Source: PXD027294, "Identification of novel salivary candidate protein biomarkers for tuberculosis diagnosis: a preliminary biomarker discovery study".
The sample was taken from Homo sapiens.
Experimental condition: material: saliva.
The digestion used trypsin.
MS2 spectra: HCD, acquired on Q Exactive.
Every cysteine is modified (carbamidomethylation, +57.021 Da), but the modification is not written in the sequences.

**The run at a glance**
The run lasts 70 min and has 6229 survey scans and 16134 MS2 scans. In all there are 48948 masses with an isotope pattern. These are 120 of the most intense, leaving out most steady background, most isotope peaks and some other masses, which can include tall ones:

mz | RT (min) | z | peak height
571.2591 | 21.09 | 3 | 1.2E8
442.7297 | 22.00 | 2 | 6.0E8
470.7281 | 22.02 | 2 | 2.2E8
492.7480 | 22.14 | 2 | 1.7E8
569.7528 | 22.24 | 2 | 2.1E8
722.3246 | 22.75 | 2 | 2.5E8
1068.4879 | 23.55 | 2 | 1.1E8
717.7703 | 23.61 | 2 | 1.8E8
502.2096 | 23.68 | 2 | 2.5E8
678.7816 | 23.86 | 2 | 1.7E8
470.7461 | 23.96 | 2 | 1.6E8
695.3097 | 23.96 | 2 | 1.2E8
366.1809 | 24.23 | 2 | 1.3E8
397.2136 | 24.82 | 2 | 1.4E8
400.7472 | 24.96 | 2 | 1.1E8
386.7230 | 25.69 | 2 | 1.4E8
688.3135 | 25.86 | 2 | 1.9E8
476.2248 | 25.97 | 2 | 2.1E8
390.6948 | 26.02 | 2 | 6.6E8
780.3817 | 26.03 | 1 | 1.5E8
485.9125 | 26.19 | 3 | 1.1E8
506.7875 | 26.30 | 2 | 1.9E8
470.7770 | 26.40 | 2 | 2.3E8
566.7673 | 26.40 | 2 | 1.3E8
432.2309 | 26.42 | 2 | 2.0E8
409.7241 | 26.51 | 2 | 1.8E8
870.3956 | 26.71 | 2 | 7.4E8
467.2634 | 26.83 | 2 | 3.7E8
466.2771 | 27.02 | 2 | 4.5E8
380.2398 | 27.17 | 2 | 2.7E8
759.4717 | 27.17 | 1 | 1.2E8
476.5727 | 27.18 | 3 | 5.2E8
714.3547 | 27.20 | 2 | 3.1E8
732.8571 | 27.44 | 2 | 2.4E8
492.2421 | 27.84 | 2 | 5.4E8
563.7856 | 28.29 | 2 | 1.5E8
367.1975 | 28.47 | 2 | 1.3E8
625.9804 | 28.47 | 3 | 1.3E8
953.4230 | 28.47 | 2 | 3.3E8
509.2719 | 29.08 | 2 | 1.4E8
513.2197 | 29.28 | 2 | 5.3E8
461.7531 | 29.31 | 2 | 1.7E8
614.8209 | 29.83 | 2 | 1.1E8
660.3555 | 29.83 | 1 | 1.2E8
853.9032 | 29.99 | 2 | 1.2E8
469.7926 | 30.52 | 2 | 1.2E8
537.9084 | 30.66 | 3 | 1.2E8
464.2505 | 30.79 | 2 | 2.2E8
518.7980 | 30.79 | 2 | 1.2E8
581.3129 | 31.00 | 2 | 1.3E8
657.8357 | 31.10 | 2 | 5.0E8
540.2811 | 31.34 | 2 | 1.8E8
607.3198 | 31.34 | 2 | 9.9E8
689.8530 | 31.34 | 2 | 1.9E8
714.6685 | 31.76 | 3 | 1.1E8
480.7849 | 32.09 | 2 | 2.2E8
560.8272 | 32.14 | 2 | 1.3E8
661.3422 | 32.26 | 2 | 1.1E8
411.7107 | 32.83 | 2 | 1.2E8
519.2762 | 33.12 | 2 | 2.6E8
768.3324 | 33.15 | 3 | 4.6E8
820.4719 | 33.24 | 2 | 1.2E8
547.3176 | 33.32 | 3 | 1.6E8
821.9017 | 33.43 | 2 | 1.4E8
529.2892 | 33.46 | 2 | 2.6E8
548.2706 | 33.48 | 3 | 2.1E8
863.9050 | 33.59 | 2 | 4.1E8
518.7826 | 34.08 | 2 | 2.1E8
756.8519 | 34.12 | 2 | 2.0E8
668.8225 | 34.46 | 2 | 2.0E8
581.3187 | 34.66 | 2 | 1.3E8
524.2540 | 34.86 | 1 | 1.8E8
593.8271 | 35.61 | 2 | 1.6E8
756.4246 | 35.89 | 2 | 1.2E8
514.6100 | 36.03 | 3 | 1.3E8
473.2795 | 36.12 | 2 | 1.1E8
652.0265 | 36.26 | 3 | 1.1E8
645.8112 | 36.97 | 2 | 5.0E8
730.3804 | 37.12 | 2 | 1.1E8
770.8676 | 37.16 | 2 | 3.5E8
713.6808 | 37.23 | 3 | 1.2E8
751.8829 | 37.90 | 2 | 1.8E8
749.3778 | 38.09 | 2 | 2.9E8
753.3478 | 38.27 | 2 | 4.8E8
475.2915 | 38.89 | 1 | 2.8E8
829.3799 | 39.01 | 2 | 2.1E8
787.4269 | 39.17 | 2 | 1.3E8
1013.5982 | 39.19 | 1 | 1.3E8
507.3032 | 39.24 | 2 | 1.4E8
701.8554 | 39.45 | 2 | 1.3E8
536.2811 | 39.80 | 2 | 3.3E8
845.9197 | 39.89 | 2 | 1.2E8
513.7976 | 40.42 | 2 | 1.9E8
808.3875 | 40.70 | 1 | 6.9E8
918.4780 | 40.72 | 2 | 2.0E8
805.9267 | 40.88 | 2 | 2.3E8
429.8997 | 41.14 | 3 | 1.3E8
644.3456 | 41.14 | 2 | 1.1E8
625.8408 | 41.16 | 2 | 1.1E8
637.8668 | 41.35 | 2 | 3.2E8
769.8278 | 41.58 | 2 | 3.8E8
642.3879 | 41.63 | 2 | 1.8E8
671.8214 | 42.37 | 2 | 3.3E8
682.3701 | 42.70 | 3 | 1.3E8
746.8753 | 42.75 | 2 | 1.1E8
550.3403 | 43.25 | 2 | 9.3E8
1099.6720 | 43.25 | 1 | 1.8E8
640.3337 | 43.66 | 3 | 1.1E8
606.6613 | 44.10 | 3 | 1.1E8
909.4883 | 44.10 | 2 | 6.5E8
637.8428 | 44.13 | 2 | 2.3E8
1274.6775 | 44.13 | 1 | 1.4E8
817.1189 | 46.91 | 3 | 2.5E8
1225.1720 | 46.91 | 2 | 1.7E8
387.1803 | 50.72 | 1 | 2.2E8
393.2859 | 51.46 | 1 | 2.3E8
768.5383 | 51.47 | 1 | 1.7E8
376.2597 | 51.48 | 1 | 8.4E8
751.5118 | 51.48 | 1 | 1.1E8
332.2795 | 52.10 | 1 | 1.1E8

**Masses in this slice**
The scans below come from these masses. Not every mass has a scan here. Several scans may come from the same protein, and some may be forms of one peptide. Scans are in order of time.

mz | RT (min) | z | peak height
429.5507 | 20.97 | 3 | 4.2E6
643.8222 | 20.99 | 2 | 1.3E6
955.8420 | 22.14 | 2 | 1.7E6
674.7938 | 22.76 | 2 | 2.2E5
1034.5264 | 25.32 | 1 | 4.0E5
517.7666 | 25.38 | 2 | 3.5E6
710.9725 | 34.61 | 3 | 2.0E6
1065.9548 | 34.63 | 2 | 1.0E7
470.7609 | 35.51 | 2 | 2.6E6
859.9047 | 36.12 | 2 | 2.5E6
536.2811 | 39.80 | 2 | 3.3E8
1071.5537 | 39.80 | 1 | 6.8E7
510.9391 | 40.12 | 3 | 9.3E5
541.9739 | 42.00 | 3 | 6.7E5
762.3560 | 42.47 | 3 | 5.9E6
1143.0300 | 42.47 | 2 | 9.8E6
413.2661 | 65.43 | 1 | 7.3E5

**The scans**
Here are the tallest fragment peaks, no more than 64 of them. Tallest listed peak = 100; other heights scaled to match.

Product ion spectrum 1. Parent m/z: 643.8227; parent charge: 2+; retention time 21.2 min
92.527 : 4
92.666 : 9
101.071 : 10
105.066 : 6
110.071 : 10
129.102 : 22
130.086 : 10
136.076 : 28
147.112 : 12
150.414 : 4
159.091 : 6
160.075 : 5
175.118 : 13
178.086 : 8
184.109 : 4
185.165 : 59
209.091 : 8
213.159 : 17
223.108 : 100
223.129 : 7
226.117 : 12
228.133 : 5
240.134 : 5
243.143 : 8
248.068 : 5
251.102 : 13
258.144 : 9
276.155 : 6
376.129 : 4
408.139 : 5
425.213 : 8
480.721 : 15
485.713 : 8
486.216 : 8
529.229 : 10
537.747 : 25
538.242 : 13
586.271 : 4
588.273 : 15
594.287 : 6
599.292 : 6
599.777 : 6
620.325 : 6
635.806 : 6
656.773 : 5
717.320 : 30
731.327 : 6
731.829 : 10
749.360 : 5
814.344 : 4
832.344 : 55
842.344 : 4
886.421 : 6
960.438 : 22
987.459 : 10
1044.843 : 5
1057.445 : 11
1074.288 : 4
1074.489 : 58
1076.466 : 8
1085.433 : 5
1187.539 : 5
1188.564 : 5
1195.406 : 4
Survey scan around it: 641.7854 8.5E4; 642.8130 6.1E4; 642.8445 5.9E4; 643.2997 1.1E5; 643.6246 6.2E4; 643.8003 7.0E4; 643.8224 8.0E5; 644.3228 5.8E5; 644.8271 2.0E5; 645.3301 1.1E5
Top hit: VINKDEYYSR (99%)
Protein: Cystatin-D (CST5, P28325)
Fragment matches: {"136.076": "immonium Y", "175.118": "y1", "185.165": "a2", "213.159": "b2", "223.108": "int. YS-CO", "228.133": "int. IN", "243.143": "int. NK", "251.102": "int. YS", "408.139": "int. DEY", "425.213": "y3", "480.721": "y7 2+", "529.229": "y8-NH3 2+", "537.747": "y8 2+", "588.273": "y4", "594.287": "y9 2+", "717.320": "y5", "814.344": "y6-H2O", "832.344": "y6", "960.438": "y7", "1057.445": "y8-NH3", "1074.489": "y8"}

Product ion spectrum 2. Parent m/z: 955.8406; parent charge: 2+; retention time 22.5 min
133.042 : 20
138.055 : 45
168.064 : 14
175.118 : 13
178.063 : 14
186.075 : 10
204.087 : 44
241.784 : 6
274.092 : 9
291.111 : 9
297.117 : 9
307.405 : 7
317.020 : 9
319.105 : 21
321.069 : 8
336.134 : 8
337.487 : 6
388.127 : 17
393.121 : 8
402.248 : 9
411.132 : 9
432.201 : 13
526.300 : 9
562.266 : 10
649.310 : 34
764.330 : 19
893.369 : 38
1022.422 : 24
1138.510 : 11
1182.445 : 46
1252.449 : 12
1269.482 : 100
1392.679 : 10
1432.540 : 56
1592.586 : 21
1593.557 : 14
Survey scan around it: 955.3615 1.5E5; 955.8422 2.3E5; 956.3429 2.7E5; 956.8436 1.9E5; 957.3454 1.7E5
Top hit: TGCCYSCEEDSCQVR (99%)
Protein: Mucin-5B (MUC5B, Q9HC84)
Fragment matches: {"133.042": "immonium C(cam)", "175.118": "y1", "291.111": "a3", "319.105": "b3", "321.069": "int. CC", "393.121": "int. CYS-H2O", "402.248": "y3", "411.132": "int. CYS", "562.266": "y4", "649.310": "y5", "764.330": "y6", "893.369": "y7", "1022.422": "y8", "1182.445": "y9", "1252.449": "y10-NH3", "1269.482": "y10", "1432.540": "y11", "1592.586": "y12"}

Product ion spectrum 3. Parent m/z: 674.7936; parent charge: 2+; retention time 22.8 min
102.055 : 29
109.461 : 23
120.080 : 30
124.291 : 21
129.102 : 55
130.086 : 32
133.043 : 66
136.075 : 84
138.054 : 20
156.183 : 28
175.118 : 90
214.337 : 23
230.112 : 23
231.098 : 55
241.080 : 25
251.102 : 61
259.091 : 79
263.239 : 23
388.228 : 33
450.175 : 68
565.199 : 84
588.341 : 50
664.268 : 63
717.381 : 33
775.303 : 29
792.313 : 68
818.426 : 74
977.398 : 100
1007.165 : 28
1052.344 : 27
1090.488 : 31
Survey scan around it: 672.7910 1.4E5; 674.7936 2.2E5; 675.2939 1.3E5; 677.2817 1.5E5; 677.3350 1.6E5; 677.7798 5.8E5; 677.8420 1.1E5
Top hit: EELGQQVDCDR (99%)
Protein: Mucin-5B (MUC5B, Q9HC84)
Fragment matches: {"102.055": "a1", "133.043": "immonium C(cam)", "175.118": "y1", "231.098": "a2", "241.080": "b2-H2O", "259.091": "b2", "450.175": "y3", "565.199": "y4", "664.268": "y5", "775.303": "y6-NH3", "977.398": "y8", "1090.488": "y9"}

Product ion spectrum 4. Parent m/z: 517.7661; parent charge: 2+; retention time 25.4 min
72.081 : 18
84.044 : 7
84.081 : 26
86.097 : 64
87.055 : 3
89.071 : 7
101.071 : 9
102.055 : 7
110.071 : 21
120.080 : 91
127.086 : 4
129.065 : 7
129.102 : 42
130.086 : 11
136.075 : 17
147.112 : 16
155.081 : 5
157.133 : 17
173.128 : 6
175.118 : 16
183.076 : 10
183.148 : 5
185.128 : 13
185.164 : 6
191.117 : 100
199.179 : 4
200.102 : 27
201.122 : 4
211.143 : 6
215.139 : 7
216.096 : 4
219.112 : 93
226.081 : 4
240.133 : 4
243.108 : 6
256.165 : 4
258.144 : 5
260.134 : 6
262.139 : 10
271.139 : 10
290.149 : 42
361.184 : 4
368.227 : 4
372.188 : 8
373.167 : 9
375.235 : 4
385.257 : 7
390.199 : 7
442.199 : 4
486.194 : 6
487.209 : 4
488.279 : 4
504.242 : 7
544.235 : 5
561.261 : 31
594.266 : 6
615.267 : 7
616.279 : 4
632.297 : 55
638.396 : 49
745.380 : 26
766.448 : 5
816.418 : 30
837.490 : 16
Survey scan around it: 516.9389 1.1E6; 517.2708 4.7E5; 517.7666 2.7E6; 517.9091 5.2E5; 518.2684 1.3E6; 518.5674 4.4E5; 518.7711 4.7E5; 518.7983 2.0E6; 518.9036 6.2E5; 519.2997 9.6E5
Top hit: AFALAGNQDK (99%)
Protein: Alpha-2-macroglobulin (A2M, P01023)
Fragment matches: {"84.044": "immonium Q-NH3", "84.081": "immonium K-NH3", "86.097": "immonium L/I", "87.055": "immonium N", "101.071": "immonium Q", "120.080": "immonium F", "129.065": "int. AG", "129.102": "y1-H2O", "130.086": "y1-NH3", "147.112": "y1", "157.133": "int. AL-CO", "185.128": "int. AL", "191.117": "a2", "219.112": "b2", "243.108": "int. NQ", "256.165": "int. ALA", "262.139": "y2", "290.149": "b3", "372.188": "y3-H2O", "373.167": "y3-NH3", "390.199": "y3", "487.209": "y4-NH3", "504.242": "y4", "544.235": "y5-NH3", "561.261": "y5", "615.267": "y6-NH3", "632.297": "y6", "745.380": "y7", "816.418": "y8"}

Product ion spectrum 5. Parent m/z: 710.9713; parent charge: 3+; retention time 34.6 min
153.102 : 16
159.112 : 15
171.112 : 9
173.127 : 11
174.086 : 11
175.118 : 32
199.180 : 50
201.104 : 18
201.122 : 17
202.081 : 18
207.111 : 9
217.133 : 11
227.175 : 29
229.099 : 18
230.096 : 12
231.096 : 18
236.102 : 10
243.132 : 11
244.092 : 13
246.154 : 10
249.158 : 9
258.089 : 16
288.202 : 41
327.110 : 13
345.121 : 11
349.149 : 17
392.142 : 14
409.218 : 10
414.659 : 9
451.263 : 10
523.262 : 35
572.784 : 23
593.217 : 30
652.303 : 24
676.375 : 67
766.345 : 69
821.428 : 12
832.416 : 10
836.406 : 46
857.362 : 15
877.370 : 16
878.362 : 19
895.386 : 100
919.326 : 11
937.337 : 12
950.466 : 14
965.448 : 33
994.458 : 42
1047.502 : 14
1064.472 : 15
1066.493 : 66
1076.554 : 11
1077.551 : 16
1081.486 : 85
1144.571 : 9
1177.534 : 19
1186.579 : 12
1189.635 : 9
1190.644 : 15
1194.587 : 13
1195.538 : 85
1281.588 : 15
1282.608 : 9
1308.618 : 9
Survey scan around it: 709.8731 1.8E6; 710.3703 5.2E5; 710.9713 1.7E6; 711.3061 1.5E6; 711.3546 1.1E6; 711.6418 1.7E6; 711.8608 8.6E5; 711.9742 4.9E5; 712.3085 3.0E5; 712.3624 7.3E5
Top hit: NSFEDPCSLSVENENYAR (99%)
Protein: Mucin-5B (MUC5B, Q9HC84)
Fragment matches: {"173.127": "int. SL-CO", "174.086": "a2", "175.118": "y1", "201.122": "int. SL", "202.081": "b2", "230.096": "int. PC-CO", "244.092": "int. EN", "246.154": "y2", "258.089": "int. PC", "327.110": "int. PCS-H2O", "345.121": "int. PCS", "349.149": "b3", "392.142": "int. FED", "409.218": "y3", "523.262": "y4", "593.217": "b5", "652.303": "y5", "766.345": "y6", "877.370": "y7-H2O", "878.362": "y7-NH3", "895.386": "y7", "919.326": "b8-H2O", "937.337": "b8", "994.458": "y8", "1064.472": "y9-NH3", "1081.486": "y9", "1177.534": "y10-NH3", "1281.588": "y11"}

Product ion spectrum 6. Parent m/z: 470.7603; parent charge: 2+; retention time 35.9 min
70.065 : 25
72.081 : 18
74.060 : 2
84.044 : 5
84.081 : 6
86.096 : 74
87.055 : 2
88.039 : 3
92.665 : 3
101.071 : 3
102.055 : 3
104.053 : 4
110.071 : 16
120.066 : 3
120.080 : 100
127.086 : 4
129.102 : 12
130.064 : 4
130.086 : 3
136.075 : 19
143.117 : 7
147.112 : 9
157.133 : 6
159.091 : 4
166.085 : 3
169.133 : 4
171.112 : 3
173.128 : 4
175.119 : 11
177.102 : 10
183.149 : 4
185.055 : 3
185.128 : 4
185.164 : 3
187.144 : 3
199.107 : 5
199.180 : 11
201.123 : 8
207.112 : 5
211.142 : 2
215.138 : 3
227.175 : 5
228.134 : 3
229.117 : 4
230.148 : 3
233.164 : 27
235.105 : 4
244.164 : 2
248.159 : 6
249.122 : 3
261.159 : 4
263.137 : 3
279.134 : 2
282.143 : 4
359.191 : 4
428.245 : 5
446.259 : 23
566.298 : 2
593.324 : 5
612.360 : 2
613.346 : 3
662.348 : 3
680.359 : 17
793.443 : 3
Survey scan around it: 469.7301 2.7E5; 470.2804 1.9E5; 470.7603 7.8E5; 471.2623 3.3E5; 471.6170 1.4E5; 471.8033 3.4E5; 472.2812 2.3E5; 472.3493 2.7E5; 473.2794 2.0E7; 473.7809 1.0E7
Top hit: FLSFPTTK (99%)
Protein: Hemoglobin subunit alpha (HBA1, P69905) (or a close relative)
Fragment matches: {"70.065": "immonium P", "74.060": "immonium T", "84.081": "immonium K-NH3", "86.096": "immonium L/I", "120.080": "immonium F", "129.102": "y1-H2O", "130.086": "y1-NH3", "147.112": "y1", "171.112": "int. PT-CO", "173.128": "int. LS-CO", "199.107": "int. PT", "201.123": "int. LS", "207.112": "int. SF-CO", "230.148": "y2-H2O", "233.164": "a2", "235.105": "int. SF", "248.159": "y2", "261.159": "b2", "428.245": "y4-H2O", "446.259": "y4", "593.324": "y5", "662.348": "y6-H2O", "680.359": "y6", "793.443": "y7"}

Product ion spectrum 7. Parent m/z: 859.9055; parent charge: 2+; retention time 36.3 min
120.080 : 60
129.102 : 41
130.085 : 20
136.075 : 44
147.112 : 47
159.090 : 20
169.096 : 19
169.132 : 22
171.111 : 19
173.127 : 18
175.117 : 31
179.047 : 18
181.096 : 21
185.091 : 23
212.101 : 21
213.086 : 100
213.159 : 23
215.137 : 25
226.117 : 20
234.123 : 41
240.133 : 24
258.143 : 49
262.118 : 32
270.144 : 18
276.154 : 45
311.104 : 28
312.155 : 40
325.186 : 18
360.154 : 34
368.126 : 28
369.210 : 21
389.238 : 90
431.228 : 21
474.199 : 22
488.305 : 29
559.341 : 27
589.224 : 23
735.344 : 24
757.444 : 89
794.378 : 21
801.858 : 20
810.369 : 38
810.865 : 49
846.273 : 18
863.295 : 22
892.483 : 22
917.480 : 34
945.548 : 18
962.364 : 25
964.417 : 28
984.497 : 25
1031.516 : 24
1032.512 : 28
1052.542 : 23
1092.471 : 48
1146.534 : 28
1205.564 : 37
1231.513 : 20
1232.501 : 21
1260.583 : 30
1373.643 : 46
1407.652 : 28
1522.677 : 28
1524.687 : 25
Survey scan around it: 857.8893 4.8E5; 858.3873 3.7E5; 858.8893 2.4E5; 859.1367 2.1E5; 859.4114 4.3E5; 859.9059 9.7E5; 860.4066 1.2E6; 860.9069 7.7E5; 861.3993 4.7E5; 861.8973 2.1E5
Top hit: VPDFNDNCPTAVLEK (99%)
Protein: Desmoglein-3 (DSG3, P32926)
Fragment matches: {"120.080": "immonium F", "129.102": "y1-H2O", "130.085": "y1-NH3", "147.112": "y1", "169.132": "a2", "258.143": "y2-H2O", "270.144": "int. PTA", "276.154": "y2", "312.155": "b3", "360.154": "int. PDF", "369.210": "int. PTAV", "389.238": "y3", "474.199": "int. PDFN", "488.305": "y4", "559.341": "y5", "589.224": "int. PDFND", "757.444": "y7", "801.858": "y14-NH3 2+", "810.369": "y14 2+", "810.865": "y14 2+ isotope", "917.480": "y8", "962.364": "b8", "1031.516": "y9", "1032.512": "y9 isotope", "1146.534": "y10", "1260.583": "y11", "1407.652": "y12", "1522.677": "y13"}

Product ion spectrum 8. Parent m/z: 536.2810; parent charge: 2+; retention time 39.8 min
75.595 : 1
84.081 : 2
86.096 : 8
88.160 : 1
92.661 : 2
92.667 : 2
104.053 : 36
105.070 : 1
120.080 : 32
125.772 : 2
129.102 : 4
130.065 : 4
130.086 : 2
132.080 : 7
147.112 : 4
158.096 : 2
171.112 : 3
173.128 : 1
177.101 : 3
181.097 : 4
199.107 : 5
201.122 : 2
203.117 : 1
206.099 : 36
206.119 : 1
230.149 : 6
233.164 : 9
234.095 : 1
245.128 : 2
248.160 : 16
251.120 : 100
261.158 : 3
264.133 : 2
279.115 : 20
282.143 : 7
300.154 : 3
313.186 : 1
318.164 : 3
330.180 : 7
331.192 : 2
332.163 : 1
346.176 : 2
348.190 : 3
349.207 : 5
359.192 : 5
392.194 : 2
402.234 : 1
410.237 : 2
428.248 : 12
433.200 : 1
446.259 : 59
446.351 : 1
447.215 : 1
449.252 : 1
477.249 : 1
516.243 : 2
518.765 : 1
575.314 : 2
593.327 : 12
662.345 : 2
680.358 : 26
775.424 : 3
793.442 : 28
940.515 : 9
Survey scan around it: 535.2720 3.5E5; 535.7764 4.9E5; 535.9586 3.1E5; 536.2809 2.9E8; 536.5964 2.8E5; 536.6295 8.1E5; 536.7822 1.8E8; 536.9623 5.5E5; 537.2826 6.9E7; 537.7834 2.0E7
Against scan 6, this peptide measures about 131.04 Da heavier. The peaks in common include that scan's y1, y2, y4, y5, y6 and y7. Moved by the same mass: that scan's b2 to 392.194 (b3 here).
Top hit: MFLSFPTTK (99%)
Protein: Hemoglobin subunit alpha (HBA1, P69905) (or a close relative)
Fragment matches: {"84.081": "immonium K-NH3", "86.096": "immonium L/I", "104.053": "immonium M", "120.080": "immonium F", "129.102": "y1-H2O", "130.086": "y1-NH3", "147.112": "y1", "171.112": "int. PT-CO", "173.128": "int. LS-CO", "181.097": "int. PT-H2O", "199.107": "int. PT", "201.122": "int. LS", "230.149": "y2-H2O", "233.164": "int. FL-CO", "245.128": "int. FP", "248.160": "y2", "251.120": "a2", "261.158": "int. FL", "279.115": "b2", "282.143": "int. PTT-H2O", "300.154": "int. PTT", "330.180": "int. FLS-H2O", "346.176": "int. FPT", "348.190": "int. FLS", "349.207": "y3", "392.194": "b3", "428.248": "y4-H2O", "446.259": "y4", "575.314": "y5-H2O", "593.327": "y5", "662.345": "y6-H2O", "680.358": "y6", "775.424": "y7-H2O", "793.442": "y7", "940.515": "y8"}

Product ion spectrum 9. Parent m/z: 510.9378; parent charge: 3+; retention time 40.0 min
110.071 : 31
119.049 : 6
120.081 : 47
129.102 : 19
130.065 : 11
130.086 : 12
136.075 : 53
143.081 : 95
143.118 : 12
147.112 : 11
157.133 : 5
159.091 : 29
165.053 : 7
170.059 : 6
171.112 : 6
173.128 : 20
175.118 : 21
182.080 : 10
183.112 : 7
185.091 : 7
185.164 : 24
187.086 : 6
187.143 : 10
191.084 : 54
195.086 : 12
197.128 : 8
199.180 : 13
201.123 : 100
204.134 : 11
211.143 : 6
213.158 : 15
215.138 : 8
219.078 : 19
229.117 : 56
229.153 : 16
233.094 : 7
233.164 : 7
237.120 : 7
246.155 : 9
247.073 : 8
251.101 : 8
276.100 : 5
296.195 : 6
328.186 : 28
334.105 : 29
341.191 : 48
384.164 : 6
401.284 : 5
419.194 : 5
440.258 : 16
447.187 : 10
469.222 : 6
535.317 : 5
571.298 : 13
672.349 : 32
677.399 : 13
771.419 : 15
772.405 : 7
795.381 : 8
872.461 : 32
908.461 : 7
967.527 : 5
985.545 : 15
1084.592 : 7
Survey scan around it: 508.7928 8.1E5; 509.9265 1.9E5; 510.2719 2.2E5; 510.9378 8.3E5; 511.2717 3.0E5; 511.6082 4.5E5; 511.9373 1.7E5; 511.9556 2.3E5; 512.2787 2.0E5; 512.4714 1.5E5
Top hit: SMDIVLTVTMVHGK (99%)
Protein: Mucin-5B (MUC5B, Q9HC84)
Fragment matches: {"110.071": "immonium H", "129.102": "y1-H2O", "130.086": "y1-NH3", "147.112": "y1", "191.084": "a2", "204.134": "y2", "219.078": "b2", "328.186": "int. DIV", "334.105": "b3", "341.191": "y3", "419.194": "a4", "440.258": "y4", "447.187": "b4", "469.222": "int. TMVH", "571.298": "y5", "672.349": "y6", "771.419": "y7", "872.461": "y8", "967.527": "y9-H2O", "985.545": "y9"}

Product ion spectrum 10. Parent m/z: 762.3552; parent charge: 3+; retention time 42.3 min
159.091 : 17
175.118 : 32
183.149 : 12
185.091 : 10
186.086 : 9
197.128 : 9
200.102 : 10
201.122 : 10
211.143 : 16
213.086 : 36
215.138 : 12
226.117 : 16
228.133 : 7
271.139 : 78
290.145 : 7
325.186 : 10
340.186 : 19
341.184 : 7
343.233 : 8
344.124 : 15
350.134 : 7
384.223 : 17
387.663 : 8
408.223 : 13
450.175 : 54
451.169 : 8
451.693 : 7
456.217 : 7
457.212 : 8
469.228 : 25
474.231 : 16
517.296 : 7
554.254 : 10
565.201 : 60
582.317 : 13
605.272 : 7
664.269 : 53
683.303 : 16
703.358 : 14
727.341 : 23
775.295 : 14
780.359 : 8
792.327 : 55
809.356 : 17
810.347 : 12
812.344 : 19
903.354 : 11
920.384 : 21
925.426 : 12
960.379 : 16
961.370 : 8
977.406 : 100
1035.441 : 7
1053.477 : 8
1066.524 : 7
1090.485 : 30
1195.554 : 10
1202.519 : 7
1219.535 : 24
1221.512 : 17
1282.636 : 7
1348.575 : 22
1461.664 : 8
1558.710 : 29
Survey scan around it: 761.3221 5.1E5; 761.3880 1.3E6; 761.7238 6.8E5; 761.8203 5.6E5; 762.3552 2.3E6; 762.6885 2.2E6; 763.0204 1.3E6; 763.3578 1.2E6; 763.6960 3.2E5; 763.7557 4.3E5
Relative to scan 3, this peptide measures about 936.47 Da heavier. Shared peaks include scan 3's y1, y3, y4, y5, y8 and y9. Moved by the same mass: that scan's b2 to 1195.554 (b11 here).
Top hit: AAQLPDMPLEELGQQVDCDR (99%)
Protein: Mucin-5B (MUC5B, Q9HC84)
Fragment matches: {"175.118": "y1", "183.149": "int. LP-CO", "185.091": "int. PD-CO", "186.086": "int. GQ", "200.102": "int. AQ", "211.143": "int. LP", "213.086": "int. PD", "228.133": "int. QV", "271.139": "b3", "290.145": "y2", "340.186": "int. PLE", "344.124": "int. PDM", "384.223": "b4", "387.663": "y6-H2O 2+", "450.175": "y3", "451.693": "y7-H2O 2+", "457.212": "int. LPDM", "469.228": "int. PLEE", "565.201": "y4", "664.269": "y5", "683.303": "int. PDMPLE", "727.341": "b7", "775.295": "y6-NH3", "792.327": "y6", "903.354": "y7-NH3", "920.384": "y7", "960.379": "y8-NH3", "977.406": "y8", "1066.524": "b10", "1090.485": "y9", "1195.554": "b11", "1219.535": "y10", "1348.575": "y11", "1461.664": "y12", "1558.710": "y13"}

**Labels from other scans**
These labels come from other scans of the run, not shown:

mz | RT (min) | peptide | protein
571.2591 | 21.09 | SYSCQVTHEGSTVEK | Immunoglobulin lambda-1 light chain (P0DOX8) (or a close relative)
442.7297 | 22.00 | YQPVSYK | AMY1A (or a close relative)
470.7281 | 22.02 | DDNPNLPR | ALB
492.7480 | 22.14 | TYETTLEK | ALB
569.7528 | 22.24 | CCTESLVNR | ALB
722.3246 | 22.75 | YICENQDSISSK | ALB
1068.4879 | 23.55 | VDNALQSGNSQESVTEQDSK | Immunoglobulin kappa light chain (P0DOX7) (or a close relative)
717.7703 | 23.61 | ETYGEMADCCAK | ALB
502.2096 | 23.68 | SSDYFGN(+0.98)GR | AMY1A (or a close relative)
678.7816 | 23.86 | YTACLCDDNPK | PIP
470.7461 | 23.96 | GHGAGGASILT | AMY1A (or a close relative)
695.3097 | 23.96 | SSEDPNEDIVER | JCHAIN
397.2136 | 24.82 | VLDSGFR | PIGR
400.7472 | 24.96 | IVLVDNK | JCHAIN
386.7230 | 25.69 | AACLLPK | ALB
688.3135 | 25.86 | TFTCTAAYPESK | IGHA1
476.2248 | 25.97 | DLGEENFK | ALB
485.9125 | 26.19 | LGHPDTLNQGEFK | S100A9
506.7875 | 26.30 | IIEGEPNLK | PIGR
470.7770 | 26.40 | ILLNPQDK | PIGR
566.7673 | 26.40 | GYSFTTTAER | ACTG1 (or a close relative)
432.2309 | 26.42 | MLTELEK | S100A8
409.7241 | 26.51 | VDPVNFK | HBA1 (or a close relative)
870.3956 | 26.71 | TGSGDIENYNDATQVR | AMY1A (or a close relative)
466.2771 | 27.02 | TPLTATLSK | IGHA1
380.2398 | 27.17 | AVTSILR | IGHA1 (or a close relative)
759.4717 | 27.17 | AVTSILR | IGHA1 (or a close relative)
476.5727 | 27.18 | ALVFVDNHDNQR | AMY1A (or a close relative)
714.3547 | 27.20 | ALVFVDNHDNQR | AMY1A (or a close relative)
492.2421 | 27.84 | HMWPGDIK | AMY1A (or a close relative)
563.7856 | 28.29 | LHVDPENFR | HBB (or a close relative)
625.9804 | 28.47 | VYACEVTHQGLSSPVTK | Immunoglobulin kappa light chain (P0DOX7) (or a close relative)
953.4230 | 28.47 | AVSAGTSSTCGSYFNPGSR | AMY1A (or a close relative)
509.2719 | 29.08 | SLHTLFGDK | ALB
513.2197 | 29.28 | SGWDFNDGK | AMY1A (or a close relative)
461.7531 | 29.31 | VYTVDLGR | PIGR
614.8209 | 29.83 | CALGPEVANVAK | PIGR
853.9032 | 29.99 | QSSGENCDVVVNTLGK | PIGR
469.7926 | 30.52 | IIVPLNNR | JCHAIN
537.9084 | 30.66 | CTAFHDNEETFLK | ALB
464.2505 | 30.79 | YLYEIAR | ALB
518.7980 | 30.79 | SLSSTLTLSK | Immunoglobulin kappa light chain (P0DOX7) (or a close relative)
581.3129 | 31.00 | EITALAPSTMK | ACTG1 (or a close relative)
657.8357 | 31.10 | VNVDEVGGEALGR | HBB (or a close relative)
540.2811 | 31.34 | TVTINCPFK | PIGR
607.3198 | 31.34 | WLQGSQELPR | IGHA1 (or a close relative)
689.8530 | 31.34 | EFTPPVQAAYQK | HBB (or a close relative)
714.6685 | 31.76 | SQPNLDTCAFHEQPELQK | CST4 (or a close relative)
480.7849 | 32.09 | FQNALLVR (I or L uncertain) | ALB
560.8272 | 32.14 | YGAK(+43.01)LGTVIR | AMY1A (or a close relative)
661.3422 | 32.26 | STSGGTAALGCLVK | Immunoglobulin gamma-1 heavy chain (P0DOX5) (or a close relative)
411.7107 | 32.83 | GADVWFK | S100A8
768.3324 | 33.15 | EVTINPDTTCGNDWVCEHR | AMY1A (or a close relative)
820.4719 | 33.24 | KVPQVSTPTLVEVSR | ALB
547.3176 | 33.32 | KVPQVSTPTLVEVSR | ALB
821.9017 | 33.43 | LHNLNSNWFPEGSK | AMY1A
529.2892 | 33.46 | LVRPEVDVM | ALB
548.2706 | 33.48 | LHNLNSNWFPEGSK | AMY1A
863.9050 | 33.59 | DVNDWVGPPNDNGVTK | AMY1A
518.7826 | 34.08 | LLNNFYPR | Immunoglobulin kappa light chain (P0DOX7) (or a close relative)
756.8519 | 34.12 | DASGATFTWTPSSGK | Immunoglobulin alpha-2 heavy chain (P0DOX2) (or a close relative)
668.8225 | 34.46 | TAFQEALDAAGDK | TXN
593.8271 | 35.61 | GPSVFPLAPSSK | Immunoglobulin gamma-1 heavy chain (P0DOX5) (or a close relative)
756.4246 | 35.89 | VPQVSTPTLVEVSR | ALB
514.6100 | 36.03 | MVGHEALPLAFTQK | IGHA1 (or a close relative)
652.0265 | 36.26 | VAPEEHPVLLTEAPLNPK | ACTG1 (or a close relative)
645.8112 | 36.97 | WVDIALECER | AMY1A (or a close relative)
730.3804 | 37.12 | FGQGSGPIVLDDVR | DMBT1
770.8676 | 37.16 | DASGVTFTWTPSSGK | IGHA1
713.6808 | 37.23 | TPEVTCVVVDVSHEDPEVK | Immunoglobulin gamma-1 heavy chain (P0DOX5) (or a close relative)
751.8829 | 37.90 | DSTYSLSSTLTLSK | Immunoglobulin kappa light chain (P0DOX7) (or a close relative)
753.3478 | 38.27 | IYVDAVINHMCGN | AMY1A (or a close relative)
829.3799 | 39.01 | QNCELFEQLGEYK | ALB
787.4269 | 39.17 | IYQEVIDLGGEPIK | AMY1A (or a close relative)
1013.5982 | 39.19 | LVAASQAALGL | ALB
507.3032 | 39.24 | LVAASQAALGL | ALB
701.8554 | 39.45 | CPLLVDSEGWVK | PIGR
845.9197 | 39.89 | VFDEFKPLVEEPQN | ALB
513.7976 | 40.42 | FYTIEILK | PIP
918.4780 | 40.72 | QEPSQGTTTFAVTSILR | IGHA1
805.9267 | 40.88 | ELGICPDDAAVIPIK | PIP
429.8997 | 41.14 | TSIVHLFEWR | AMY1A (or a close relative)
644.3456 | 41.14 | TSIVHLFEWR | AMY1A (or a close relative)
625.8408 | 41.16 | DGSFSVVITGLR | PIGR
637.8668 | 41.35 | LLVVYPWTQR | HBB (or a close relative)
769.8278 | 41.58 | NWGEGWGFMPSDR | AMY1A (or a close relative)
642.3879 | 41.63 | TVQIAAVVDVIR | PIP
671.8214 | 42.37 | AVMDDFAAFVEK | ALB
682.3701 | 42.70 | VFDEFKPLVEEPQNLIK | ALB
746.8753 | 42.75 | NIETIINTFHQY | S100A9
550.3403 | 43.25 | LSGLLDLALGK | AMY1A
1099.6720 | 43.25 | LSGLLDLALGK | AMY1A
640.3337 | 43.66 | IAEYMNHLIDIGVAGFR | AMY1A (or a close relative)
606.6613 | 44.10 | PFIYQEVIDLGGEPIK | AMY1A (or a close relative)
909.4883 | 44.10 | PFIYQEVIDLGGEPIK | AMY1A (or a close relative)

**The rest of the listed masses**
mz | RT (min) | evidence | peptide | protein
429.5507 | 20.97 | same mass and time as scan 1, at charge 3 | VINKDEYYSR | CST5
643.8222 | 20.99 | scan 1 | VINKDEYYSR | CST5
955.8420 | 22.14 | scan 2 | TGCCYSCEEDSCQVR | MUC5B
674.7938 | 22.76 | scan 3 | EELGQQVDCDR | MUC5B
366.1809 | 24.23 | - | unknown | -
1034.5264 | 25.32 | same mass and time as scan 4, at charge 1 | AFALAGNQDK | A2M
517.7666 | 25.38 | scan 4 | AFALAGNQDK | A2M
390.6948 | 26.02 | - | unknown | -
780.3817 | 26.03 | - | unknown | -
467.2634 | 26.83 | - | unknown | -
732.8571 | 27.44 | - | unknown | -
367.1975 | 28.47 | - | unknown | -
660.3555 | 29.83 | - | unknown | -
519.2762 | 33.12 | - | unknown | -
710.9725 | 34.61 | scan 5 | NSFEDPCSLSVENENYAR | MUC5B
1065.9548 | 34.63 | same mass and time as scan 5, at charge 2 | NSFEDPCSLSVENENYAR | MUC5B
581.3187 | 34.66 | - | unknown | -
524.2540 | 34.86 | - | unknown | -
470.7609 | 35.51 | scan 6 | FLSFPTTK | HBA1 (or a close relative)
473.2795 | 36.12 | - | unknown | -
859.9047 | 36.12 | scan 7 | VPDFNDNCPTAVLEK | DSG3
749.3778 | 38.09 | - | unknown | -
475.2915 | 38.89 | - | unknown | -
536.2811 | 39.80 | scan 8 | MFLSFPTTK | HBA1 (or a close relative)
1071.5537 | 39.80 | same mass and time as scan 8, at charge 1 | MFLSFPTTK | HBA1 (or a close relative)
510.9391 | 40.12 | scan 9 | SMDIVLTVTMVHGK | MUC5B
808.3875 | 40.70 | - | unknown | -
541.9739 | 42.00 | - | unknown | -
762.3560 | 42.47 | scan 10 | AAQLPDMPLEELGQQVDCDR | MUC5B
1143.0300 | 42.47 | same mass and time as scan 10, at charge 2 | AAQLPDMPLEELGQQVDCDR | MUC5B
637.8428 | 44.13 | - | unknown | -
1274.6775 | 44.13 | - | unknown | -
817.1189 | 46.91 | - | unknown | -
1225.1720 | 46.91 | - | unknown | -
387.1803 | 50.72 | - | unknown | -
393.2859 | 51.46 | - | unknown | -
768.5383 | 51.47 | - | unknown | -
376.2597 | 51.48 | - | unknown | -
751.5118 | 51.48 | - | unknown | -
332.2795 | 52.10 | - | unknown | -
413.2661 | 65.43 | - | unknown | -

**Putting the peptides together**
- Scans 2, 3, 5, 9 and 10: 5 peptides of Mucin-5B (MUC5B, Q9HC84). These scans cover residues 602-619, 1382-1401, 5142-5155 and 5647-5661 of its 5762 residues.
- Scans 6 and 8: 2 peptides of Hemoglobin subunit alpha (HBA1, P69905). These scans cover residues 33-41 of its 142 residues.